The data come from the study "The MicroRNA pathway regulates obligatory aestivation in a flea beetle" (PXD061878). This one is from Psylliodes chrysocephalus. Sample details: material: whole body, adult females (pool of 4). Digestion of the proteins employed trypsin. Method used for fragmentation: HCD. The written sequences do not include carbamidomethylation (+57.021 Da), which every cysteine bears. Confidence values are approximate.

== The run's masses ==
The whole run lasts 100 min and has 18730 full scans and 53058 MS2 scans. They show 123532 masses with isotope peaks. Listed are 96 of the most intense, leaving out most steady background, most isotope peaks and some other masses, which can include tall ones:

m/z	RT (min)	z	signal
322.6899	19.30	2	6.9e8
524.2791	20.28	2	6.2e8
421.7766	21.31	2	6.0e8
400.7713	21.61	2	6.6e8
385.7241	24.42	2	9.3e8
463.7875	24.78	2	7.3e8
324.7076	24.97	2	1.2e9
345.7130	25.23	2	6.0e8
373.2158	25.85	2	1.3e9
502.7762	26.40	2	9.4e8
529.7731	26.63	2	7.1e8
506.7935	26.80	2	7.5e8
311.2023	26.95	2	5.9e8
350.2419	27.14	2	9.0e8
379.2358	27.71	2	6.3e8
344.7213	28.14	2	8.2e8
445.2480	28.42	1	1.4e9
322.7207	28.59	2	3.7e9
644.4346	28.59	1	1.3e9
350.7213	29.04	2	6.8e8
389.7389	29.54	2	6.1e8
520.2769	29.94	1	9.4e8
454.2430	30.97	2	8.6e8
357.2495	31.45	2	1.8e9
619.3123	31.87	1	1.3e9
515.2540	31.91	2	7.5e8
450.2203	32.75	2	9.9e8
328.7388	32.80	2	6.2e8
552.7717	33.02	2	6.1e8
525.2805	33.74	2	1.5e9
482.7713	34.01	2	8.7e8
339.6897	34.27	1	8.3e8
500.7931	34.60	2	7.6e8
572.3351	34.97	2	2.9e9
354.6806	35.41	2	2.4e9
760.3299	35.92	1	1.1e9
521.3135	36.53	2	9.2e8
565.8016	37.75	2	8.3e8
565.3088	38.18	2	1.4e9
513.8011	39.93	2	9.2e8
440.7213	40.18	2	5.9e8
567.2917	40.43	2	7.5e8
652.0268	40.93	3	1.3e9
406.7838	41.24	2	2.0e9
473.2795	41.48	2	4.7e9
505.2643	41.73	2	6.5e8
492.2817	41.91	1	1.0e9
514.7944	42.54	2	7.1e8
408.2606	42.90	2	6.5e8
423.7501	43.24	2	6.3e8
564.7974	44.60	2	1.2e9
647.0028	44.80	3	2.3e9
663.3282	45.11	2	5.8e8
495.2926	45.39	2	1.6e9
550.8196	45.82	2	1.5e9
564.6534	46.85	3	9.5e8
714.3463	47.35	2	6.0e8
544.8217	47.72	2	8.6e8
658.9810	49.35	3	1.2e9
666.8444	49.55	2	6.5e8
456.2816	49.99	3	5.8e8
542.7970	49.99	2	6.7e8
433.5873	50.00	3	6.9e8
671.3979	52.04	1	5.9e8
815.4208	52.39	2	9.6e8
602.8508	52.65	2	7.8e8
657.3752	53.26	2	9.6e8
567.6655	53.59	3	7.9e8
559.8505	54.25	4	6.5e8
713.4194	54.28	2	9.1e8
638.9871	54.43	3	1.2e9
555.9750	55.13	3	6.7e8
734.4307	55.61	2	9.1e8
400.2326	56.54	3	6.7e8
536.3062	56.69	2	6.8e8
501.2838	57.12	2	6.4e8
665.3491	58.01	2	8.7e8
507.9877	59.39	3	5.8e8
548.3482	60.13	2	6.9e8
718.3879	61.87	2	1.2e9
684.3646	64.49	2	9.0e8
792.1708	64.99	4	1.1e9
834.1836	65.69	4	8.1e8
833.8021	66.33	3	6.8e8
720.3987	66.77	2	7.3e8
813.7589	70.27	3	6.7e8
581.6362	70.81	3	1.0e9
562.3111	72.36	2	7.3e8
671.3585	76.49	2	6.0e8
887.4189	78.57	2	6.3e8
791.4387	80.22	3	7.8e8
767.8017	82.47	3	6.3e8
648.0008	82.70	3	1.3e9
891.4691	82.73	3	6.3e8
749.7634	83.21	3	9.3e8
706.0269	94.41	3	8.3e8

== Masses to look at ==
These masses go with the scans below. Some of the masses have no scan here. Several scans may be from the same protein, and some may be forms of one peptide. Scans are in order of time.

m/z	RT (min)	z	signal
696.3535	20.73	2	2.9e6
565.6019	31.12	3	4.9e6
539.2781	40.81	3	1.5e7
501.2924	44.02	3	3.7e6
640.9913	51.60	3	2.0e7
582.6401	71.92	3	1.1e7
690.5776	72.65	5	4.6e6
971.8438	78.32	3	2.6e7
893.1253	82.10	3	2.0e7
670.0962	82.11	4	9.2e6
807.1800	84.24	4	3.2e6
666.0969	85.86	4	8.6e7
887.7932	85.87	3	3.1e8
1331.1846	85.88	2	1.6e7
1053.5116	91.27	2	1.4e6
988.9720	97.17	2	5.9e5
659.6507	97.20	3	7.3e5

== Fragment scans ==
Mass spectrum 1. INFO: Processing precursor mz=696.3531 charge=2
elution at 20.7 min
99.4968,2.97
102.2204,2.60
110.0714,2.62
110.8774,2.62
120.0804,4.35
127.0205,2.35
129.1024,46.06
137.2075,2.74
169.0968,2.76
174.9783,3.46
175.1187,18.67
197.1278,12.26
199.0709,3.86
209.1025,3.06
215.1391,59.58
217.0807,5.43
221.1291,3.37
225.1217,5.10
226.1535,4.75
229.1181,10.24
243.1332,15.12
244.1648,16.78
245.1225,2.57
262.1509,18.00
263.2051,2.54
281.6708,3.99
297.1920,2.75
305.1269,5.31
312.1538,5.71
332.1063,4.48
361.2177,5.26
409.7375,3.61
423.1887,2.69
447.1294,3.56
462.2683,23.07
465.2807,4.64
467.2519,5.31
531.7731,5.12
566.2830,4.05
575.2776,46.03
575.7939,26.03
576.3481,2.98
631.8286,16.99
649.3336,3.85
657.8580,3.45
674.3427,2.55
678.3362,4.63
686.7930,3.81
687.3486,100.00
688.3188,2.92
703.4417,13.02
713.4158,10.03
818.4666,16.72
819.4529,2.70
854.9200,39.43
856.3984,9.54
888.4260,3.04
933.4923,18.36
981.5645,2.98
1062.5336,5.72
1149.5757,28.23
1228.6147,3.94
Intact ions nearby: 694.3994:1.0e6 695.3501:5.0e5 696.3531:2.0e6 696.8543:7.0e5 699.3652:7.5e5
Fragment annotation: y1 175.1187 | int SE-H2O 199.0709 | a2 215.1391 | int SE 217.0807 | b2-H2O 225.1217 | b2 243.1332 | y2-NH3 245.1225 | y2 262.1509 | b3-H2O 312.1538 | int SED 332.1063 | y3 361.2177 | y7++ 409.7375 | y4 462.2683 | y8++ 467.2519 | y9++ 531.7731 | y10-H2O++ 566.2830 | y11++ 631.8286 | precursor-H2O++ 687.3486 | y6 703.4417 | y7 818.4666 | y8 933.4923 | y9 1062.5336 | y10 1149.5757
First choice: ELSEDDKLTVSR, almost certain, 99%

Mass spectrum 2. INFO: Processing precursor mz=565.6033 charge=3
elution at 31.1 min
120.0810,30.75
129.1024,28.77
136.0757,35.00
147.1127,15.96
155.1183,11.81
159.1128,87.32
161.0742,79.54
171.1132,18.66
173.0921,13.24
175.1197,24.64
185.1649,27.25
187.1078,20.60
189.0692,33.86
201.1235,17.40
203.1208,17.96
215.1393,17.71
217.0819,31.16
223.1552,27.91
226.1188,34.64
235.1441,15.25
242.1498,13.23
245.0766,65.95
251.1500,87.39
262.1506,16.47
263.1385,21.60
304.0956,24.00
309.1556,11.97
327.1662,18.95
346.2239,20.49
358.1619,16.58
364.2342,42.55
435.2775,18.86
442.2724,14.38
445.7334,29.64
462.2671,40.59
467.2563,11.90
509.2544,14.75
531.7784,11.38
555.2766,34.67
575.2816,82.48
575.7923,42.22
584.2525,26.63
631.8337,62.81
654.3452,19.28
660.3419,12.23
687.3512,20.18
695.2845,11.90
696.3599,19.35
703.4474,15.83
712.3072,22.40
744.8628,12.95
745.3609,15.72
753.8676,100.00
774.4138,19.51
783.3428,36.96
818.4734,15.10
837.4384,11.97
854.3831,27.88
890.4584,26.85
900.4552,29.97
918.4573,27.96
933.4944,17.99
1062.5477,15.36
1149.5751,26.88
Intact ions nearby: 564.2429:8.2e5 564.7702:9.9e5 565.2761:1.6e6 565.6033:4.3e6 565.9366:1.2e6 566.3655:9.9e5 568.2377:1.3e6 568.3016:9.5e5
Relative to scan 1, the neutral mass is about 303.10 Da heavier. Shared peaks include that scan's y6, y7, y8, y8++, y9, y9++, y10 and y11++.
Fragment annotation: a2 161.0742 | y1 175.1197 | b2 189.0692 | y2 262.1506 | b3 304.0956 | int DEL 358.1619 | y4 462.2671 | y8++ 467.2563 | y9++ 531.7784 | y11++ 631.8337 | y12-H2O++ 687.3512 | y12++ 696.3599 | y6 703.4474 | y13-H2O++ 744.8628 | y13-NH3++ 745.3609 | y13++ 753.8676 | y7 818.4734 | y8 933.4944 | y9 1062.5477 | y10 1149.5751
First choice: GMDELSEDDKLTVSR, almost certain, 99%

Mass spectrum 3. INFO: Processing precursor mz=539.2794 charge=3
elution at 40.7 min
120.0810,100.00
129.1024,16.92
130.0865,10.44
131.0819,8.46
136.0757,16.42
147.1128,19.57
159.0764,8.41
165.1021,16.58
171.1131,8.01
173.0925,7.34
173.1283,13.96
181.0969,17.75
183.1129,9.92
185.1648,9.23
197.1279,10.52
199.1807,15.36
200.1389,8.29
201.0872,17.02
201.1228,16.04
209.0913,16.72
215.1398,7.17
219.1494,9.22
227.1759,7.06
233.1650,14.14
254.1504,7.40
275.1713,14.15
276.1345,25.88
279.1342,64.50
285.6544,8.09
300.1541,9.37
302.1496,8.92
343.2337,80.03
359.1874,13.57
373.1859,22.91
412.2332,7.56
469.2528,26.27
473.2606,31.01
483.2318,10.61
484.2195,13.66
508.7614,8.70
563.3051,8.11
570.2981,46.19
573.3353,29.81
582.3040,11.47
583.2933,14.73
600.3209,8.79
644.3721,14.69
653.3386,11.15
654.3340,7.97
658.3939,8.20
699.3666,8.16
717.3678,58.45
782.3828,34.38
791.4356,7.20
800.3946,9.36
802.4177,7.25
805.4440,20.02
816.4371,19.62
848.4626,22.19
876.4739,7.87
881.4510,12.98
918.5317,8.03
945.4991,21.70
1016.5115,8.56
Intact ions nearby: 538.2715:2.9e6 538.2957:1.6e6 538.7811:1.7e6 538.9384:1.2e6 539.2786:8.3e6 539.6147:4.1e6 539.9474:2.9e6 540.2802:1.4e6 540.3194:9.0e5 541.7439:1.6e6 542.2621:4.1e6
Fragment annotation: F immonium 120.0810 | y1-H2O 129.1024 | y1-NH3 130.0865 | int TG-CO 131.0819 | y1 147.1128 | int TG 159.0764 | int VA 171.1131 | int AE-CO 173.0925 | int AE 201.0872 | b2-NH3 209.0913 | y3 275.1713 | int FQ 276.1345 | y6++ 285.6544 | int VAE 300.1541 | y7++ 359.1874 | b3 373.1859 | y4 412.2332 | y5 469.2528 | b4-H2O 483.2318 | b4-NH3 484.2195 | y10++ 508.7614 | y6 570.2981 | b5-H2O 582.3040 | b5-NH3 583.2933 | b5 600.3209 | b6-H2O 653.3386 | y7 717.3678 | b7-H2O 782.3828 | b7 800.3946 | y8 816.4371 | b8-H2O 881.4510 | y10 1016.5115
First choice: QPFQVAEVFTGHAGK, almost certain, 99%

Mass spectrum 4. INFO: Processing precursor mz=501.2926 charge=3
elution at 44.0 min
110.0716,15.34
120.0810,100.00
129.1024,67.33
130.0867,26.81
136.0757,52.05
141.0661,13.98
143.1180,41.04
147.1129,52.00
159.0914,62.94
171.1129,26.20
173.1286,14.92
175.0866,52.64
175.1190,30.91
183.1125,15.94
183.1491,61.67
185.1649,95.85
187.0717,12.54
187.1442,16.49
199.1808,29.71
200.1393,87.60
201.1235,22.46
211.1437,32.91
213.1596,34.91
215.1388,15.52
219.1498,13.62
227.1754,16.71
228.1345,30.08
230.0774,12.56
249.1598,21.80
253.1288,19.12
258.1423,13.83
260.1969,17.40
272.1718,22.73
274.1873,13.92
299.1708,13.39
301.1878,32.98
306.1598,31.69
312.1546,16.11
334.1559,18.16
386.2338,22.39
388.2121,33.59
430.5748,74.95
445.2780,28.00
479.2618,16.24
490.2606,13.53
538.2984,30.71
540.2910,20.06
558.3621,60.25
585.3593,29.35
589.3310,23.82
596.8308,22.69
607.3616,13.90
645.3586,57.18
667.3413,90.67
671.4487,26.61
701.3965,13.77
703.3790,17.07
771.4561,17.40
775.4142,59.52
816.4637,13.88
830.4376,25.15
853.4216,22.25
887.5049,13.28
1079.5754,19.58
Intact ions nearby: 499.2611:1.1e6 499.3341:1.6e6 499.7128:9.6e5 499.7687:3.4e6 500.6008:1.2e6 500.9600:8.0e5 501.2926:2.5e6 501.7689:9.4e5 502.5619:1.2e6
Fragment annotation: F immonium 120.0810 | y1-H2O 129.1024 | y1-NH3 130.0867 | y1 147.1129 | a2 185.1649 | b2 213.1596 | y2-NH3 258.1423 | y11+++ 430.5748 | y4 479.2618 | y9++ 540.2910 | y10++ 596.8308 | y5 607.3616 | y11++ 645.3586 | y9 1079.5754
First choice: LVPLEETIKGFQK, almost certain, 99%

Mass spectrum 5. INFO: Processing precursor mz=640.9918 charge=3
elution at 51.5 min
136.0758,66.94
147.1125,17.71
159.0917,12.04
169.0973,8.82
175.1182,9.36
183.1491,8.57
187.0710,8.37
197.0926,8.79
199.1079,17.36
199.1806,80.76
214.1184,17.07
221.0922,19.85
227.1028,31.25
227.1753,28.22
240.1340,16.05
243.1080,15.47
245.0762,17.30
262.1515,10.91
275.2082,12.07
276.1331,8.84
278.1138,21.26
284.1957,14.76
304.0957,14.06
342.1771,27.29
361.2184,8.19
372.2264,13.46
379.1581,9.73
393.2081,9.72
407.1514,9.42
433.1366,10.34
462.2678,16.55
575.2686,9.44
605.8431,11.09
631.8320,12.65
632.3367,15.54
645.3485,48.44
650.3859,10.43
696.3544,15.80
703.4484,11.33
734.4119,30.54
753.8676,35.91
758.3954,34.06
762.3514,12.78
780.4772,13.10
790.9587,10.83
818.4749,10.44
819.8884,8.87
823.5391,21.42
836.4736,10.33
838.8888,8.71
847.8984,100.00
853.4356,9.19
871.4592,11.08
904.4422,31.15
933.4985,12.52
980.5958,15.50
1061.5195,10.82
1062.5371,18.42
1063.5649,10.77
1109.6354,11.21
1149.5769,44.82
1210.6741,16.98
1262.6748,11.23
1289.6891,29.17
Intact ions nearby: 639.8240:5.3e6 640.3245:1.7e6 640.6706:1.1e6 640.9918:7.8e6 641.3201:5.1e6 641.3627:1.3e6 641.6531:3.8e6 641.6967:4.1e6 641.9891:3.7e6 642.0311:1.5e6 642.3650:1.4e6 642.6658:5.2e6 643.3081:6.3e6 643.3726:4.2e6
Compared with scan 2, the neutral mass is about 226.17 Da heavier. The peaks in common include that scan's y6, y7, y8, y9, y10, y11++, y12++ and y13++.
Fragment annotation: y1 175.1182 | a2 199.1806 | b2 227.1753 | y2 262.1515 | b3 284.1957 | int GMD 304.0957 | y3 361.2184 | int GMDE 433.1366 | y4 462.2678 | y11++ 631.8320 | y11++ 13C 632.3367 | y12++ 696.3544 | y6 703.4484 | y13++ 753.8676 | y7 818.4749 | y15-H2O++ 838.8888 | y15++ 847.8984 | y16++ 904.4422 | y8 933.4985 | y9 1062.5371 | y10 1149.5769 | y11 1262.6748
First choice: ILGMDELSEDDKLTVSR, almost certain, 99%

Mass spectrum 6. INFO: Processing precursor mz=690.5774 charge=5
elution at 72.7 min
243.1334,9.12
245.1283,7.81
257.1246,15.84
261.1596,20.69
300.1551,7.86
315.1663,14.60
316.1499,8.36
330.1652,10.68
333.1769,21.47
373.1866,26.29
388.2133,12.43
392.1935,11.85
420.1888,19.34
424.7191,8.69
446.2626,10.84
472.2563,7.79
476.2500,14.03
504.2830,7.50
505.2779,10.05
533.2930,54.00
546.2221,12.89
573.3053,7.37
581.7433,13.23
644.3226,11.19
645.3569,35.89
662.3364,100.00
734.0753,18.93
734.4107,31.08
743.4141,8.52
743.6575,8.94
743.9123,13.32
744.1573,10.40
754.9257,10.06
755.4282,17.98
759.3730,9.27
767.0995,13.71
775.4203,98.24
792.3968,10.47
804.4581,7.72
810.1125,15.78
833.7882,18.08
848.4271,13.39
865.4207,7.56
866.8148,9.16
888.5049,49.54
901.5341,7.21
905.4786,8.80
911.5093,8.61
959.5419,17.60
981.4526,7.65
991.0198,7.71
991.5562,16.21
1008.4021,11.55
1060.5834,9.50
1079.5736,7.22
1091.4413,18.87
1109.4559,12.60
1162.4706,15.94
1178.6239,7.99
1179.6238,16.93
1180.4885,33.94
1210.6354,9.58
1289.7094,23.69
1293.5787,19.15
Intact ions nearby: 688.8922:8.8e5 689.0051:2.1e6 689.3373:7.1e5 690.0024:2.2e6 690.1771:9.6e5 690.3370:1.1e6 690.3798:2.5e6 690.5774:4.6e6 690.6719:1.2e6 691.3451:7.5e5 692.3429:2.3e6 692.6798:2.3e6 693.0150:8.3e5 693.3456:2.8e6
Fragment annotation: b2 261.1596 | b4 476.2500 | b5 573.3053 | y11++ 645.3569 | y20+++ 734.0753 | y20+++ 13C 734.4107 | y21+++ 767.0995 | y7-NH3 804.4581 | y22+++ 810.1125 | y23+++ 833.7882 | b7 848.4271 | y24+++ 866.8148 | y9 1079.5736 | y11 1289.7094
First choice: FLSQPFQVAEVFTGHAGKLVPLEETIKGFQK picked at isotope +3, highly likely, 90%

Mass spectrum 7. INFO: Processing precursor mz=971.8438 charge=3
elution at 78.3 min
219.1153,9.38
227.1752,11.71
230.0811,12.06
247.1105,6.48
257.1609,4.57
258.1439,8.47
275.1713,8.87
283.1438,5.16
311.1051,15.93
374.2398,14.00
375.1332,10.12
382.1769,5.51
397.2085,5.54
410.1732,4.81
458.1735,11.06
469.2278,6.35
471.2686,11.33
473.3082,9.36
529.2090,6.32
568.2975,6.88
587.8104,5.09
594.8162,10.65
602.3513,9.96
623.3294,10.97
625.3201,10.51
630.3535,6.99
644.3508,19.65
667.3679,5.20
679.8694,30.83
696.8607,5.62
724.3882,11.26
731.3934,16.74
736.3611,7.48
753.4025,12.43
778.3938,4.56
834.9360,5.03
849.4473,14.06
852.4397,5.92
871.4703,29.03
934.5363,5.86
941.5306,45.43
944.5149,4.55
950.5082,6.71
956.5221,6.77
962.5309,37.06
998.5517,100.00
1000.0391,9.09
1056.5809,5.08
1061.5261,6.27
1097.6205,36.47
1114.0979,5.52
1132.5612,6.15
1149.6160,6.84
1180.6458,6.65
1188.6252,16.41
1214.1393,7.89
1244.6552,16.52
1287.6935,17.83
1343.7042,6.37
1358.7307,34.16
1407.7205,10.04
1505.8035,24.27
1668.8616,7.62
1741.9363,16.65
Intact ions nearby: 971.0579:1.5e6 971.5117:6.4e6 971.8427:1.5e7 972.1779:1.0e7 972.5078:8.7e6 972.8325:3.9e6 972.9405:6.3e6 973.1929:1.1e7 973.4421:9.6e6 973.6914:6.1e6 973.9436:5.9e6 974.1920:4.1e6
Fragment annotation: int M(ox)V-CO 219.1153 | b2 227.1752 | int M(ox)V 247.1105 | y2-H2O 257.1609 | y2-NH3 258.1439 | y2 275.1713 | int YM(ox) 311.1051 | y3 374.2398 | int AFY 382.1769 | int PEVA 397.2085 | int YM(ox)V 410.1732 | int FYM(ox) 458.1735 | int PIEE 469.2278 | y8++ 471.2686 | y4 473.3082 | int AFYM(ox) 529.2090 | int PIEEV 568.2975 | b11++ 594.8162 | y5 602.3513 | b12++ 644.3508 | int PIEEVV 667.3679 | b13++ 679.8694 | y6 731.3934 | b14++ 753.4025 | b15++ 834.9360 | b8 849.4473 | a9 934.5363 | y8 941.5306 | b9-H2O 944.5149 | b9 962.5309 | y9 998.5517 | y10 1097.6205 | b11 1188.6252 | y11 1244.6552 | b12 1287.6935 | b13 1358.7307 | y12 1407.7205 | b14 1505.8035 | b15 1668.8616
First choice: ILAGELDHLPEVAFYM(ox)VGPIEEVVQK picked at isotope +1, almost certain, 99%

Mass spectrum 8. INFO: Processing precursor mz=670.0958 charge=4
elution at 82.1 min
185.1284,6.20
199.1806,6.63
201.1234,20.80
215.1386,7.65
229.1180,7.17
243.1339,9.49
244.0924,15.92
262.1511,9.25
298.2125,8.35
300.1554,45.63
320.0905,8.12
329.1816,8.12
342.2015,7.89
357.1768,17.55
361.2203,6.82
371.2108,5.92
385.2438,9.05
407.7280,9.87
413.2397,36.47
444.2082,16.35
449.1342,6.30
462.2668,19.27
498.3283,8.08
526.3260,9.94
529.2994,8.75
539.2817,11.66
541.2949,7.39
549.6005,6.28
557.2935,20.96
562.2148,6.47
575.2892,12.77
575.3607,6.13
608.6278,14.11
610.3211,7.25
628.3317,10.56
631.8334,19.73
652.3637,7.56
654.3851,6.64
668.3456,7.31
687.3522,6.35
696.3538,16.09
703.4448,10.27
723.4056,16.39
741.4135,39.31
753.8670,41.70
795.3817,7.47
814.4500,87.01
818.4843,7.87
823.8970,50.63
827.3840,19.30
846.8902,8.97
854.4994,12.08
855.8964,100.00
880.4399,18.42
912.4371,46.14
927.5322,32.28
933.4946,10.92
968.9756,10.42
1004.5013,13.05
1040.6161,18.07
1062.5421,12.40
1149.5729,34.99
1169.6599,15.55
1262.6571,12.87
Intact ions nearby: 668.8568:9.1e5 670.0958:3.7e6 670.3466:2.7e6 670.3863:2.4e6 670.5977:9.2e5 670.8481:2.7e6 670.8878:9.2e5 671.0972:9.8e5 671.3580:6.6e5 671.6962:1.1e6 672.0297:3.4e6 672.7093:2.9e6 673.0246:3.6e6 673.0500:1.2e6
Compared with scan 5, this peptide measures about 756.40 Da heavier. Shared peaks include scan 5's y6, y8, y9, y10, y11, y11++, y12++ and y13++.
Fragment annotation: int IA 185.1284 | b2 201.1234 | int LT 215.1386 | int DI 229.1180 | int EL 243.1339 | int QD 244.0924 | y2 262.1511 | int IIA 298.2125 | int GM(ox)D 320.0905 | b3 329.1816 | int DII 342.2015 | int LQD 357.1768 | y3 361.2203 | int DIIA 413.2397 | b4 444.2082 | int GM(ox)DE 449.1342 | y4 462.2668 | a5 529.2994 | b5-H2O 539.2817 | b5 557.2935 | y10++ 575.2892 | y16+++ 608.6278 | y11++ 631.8334 | b6-H2O 652.3637 | y12-H2O++ 687.3522 | y12++ 696.3538 | y6 703.4448 | b7-H2O 723.4056 | b7 741.4135 | y13++ 753.8670 | y14-CH4SO++ 795.3817 | y15-CH4SO++ 823.8970 | y14++ 827.3840 | y15-H2O++ 846.8902 | b8 854.4994 | y15++ 855.8964 | y16-CH4SO++ 880.4399 | y16++ 912.4371 | y8 933.4946 | y17++ 968.9756 | y18++ 1004.5013 | y9 1062.5421 | y10 1149.5729 | y11 1262.6571
First choice: SLQDIIAILGM(ox)DELSEDDKLTVSR, almost certain, 99%

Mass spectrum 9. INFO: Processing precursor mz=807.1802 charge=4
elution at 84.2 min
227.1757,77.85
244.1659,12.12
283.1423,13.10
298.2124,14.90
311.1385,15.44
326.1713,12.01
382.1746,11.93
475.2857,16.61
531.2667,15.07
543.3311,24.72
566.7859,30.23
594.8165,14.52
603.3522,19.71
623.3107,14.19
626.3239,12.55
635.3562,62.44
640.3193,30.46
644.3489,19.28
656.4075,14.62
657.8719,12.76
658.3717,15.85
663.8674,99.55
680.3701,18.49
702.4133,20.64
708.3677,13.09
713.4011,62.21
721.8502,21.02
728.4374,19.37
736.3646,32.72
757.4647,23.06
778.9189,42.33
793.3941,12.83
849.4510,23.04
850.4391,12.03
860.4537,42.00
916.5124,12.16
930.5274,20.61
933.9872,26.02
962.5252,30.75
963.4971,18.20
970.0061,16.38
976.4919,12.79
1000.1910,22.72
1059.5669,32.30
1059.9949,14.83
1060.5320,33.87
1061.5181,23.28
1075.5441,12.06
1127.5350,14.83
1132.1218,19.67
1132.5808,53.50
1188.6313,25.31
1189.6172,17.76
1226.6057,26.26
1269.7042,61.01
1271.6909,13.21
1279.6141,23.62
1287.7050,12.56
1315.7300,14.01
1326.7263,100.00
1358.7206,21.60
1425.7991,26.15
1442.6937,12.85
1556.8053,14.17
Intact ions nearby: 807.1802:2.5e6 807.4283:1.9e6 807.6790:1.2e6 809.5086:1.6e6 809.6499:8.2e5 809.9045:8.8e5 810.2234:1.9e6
Fragment annotation: b2 227.1757 | int FY-CO 283.1423 | b3 298.2124 | int FY 311.1385 | int PEV 326.1713 | int AFY 382.1746 | y4 475.2857 | b11++ 594.8165 | y5 603.3522 | y11++ 635.3562 | b12++ 644.3489 | y12++ 663.8674 | y6 702.4133 | y13++ 713.4011 | y14++ 778.9189 | b8 849.4510 | y15++ 860.4537 | y8 930.5274 | y16++ 933.9872 | b9 962.5252 | y26+++ 976.4919 | y27+++ 1000.1910 | b10 1059.5669 | b11 1188.6313 | y11 1269.7042 | b12 1287.7050 | y12 1326.7263 | b13 1358.7206 | y13 1425.7991
First choice: ILAGELDHLPEVAFYMVGPIEEVVQKAEK picked at isotope +1, almost certain, 99%

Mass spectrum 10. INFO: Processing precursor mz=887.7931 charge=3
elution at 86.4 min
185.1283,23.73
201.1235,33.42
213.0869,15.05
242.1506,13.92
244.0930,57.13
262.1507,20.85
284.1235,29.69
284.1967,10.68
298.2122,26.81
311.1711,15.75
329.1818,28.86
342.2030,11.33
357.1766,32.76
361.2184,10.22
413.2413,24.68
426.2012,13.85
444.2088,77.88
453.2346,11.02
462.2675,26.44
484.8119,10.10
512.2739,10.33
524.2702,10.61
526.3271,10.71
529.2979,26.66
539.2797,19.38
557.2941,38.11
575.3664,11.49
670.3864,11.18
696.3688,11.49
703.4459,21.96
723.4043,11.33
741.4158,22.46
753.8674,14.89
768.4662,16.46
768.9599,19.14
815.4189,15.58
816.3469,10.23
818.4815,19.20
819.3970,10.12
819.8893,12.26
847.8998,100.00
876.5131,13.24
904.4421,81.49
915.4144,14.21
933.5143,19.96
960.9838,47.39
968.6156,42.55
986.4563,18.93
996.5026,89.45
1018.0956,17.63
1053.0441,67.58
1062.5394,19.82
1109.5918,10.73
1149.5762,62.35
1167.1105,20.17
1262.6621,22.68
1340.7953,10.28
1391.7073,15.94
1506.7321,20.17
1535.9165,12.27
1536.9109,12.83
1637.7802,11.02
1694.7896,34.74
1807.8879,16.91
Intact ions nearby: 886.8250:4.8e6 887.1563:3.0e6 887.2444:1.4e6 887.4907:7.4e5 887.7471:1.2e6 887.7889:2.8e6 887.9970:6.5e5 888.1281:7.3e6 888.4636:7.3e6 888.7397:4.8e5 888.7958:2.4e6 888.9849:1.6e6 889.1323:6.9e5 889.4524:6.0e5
Against scan 8, this peptide measures about 16.00 Da lighter. Recurring here: scan 8's y2, y3, y4, y6, y9, y10, y11 and y13++. Moved by the same mass, divided by the ion's charge: that scan's y14++ to 819.3970, y15++ to 847.8998, y16++ to 904.4421, y17++ to 960.9838, y18++ to 996.5026.
Fragment annotation: int IA 185.1283 | b2 201.1235 | int LQ 242.1506 | int QD 244.0930 | y2 262.1507 | int ILG 284.1967 | int IIA 298.2122 | b3-H2O 311.1711 | b3 329.1818 | int DII 342.2030 | int LQD 357.1766 | y3 361.2184 | int DIIA 413.2413 | b4-H2O 426.2012 | b4 444.2088 | y4 462.2675 | a5 529.2979 | b5-H2O 539.2797 | b5 557.2941 | y6 703.4459 | b7-H2O 723.4043 | b7 741.4158 | y13++ 753.8674 | y7 818.4815 | y14++ 819.3970 | y15++ 847.8998 | y16++ 904.4421 | y17++ 960.9838 | y18++ 996.5026 | y19++ 1053.0441 | y9 1062.5394 | y20++ 1109.5918 | y10 1149.5762 | y21++ 1167.1105 | y11 1262.6621 | y12 1391.7073 | y13 1506.7321 | y14 1637.7802 | y15 1694.7896 | y16 1807.8879
First choice: SLQDIIAILGMDELSEDDKLTVSR, almost certain, 99%

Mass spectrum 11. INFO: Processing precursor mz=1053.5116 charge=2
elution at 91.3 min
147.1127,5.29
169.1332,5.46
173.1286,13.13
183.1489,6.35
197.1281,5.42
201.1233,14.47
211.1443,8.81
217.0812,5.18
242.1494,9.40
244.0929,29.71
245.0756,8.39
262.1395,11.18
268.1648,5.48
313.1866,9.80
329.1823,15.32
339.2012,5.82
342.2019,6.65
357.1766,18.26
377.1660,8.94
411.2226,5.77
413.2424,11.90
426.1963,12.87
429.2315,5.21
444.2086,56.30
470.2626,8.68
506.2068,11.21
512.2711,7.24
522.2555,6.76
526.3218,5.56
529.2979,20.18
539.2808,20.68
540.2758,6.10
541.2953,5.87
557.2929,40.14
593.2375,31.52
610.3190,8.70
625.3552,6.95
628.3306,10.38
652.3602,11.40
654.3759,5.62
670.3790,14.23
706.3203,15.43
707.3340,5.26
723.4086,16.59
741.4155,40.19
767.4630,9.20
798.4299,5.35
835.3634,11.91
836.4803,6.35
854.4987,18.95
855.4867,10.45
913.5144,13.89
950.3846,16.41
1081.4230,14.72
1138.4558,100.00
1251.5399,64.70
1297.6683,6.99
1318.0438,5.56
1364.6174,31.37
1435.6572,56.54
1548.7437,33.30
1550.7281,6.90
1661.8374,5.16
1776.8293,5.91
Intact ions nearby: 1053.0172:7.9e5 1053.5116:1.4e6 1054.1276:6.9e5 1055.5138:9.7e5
Fragment annotation: y1 147.1127 | a2 173.1286 | b2 201.1233 | int SE 217.0812 | int LQ 242.1494 | int QD 244.0929 | int DE 245.0756 | y2 262.1395 | b3 329.1823 | int DII 342.2019 | int LQD 357.1766 | y3 377.1660 | int DIIA 413.2424 | b4-H2O 426.1963 | b4 444.2086 | int LQDI 470.2626 | y4 506.2068 | a5 529.2979 | b5-H2O 539.2808 | b5 557.2929 | y5 593.2375 | b6-H2O 652.3602 | b6 670.3790 | y6 706.3203 | b7-H2O 723.4086 | b7 741.4155 | y7 835.3634 | b8-H2O 836.4803 | b8 854.4987 | y8 950.3846 | y9 1081.4230 | y10 1138.4558 | y11 1251.5399 | y12 1364.6174 | y13 1435.6572 | y14 1548.7437 | y15 1661.8374 | y16 1776.8293
First choice: SLQDIIAILGMDELSEDDK picked at isotope +1, highly likely, 90%

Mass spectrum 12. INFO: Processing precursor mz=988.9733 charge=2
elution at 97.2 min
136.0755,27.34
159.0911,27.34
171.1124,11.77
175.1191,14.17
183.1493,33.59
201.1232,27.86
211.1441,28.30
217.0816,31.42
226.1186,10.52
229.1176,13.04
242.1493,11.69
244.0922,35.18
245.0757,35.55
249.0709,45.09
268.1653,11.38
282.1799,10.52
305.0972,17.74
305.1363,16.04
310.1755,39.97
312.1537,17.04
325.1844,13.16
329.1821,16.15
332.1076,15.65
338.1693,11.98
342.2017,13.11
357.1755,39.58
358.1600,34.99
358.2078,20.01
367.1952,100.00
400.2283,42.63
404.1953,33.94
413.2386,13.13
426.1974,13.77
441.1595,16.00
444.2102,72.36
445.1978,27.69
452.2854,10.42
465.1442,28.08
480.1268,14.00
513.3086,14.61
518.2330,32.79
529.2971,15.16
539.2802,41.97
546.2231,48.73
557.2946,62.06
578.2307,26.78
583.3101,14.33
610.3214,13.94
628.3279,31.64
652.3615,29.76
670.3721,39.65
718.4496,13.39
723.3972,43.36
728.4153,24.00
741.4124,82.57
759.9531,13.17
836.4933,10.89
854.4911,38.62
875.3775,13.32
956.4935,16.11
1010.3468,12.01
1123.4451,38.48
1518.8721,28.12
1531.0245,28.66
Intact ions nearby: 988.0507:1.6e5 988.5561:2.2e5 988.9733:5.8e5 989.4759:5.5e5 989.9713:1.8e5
Relative to scan 10, the neutral mass is about 684.43 Da lighter. The peaks in common include scan 10's b2, b3, b4, b5 and b7. Moved by the same mass: scan 10's y10 to 465.1442 (y4 here), y11 to 578.2307 (y5 here), y15 to 1010.3468 (y9 here), y16 to 1123.4451 (y10 here).
Fragment annotation: b2 201.1232 | y2 249.0709 | b3-NH3 312.1537 | b3 329.1821 | int SED 332.1076 | int DII 342.2017 | int LQD 357.1755 | int DEL 358.1600 | int DIIA 413.2386 | b4-H2O 426.1974 | b4 444.2102 | y4 465.1442 | a5 529.2971 | b5-H2O 539.2802 | b5 557.2946 | y5 578.2307 | b6-H2O 652.3615 | b6 670.3721 | b7-H2O 723.3972 | b7 741.4124 | b8-H2O 836.4933 | b8 854.4911 | y9 1010.3468 | y10 1123.4451
First choice: SLQDIIAILGMDELSEDD, almost certain, 99%

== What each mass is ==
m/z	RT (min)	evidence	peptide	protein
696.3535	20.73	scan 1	ELSEDDKLTVSR	ATP synthase subunit beta (A0A9P0GE64)
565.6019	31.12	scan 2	GMDELSEDDKLTVSR	ATP synthase subunit beta (A0A9P0GE64)
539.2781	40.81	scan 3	QPFQVAEVFTGHAGK	ATP synthase subunit beta (A0A9P0GE64)
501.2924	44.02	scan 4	LVPLEETIKGFQK	ATP synthase subunit beta (A0A9P0GE64)
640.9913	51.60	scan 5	ILGMDELSEDDKLTVSR	ATP synthase subunit beta (A0A9P0GE64)
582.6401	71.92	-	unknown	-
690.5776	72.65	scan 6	FLSQPFQVAEVFTGHAGKLVPLEETIKGFQK picked at isotope +3	ATP synthase subunit beta (A0A9P0GE64)
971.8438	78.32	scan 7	ILAGELDHLPEVAFYM(ox)VGPIEEVVQK picked at isotope +1	ATP synthase subunit beta (A0A9P0GE64)
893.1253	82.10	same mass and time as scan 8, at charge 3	SLQDIIAILGM(ox)DELSEDDKLTVSR	ATP synthase subunit beta (A0A9P0GE64)
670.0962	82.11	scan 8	SLQDIIAILGM(ox)DELSEDDKLTVSR	ATP synthase subunit beta (A0A9P0GE64)
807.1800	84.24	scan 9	ILAGELDHLPEVAFYMVGPIEEVVQKAEK picked at isotope +1	ATP synthase subunit beta (A0A9P0GE64)
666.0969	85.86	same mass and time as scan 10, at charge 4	SLQDIIAILGMDELSEDDKLTVSR	ATP synthase subunit beta (A0A9P0GE64)
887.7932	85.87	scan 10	SLQDIIAILGMDELSEDDKLTVSR	ATP synthase subunit beta (A0A9P0GE64)
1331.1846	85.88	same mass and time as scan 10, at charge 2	SLQDIIAILGMDELSEDDKLTVSR	ATP synthase subunit beta (A0A9P0GE64)
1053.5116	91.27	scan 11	SLQDIIAILGMDELSEDDK picked at isotope +1	ATP synthase subunit beta (A0A9P0GE64)
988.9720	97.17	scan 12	SLQDIIAILGMDELSEDD	ATP synthase subunit beta (A0A9P0GE64)
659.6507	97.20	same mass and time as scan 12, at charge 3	SLQDIIAILGMDELSEDD	ATP synthase subunit beta (A0A9P0GE64)

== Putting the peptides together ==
- Scans 1, 2, 3, 4, 5, 6, 7, 8, 9, 10, 11 and 12: 11 peptides of ATP synthase subunit beta (PSYICH_LOCUS10510, A0A9P0GE64). These scans cover residues 423-446 and 453-512 of its 517 residues.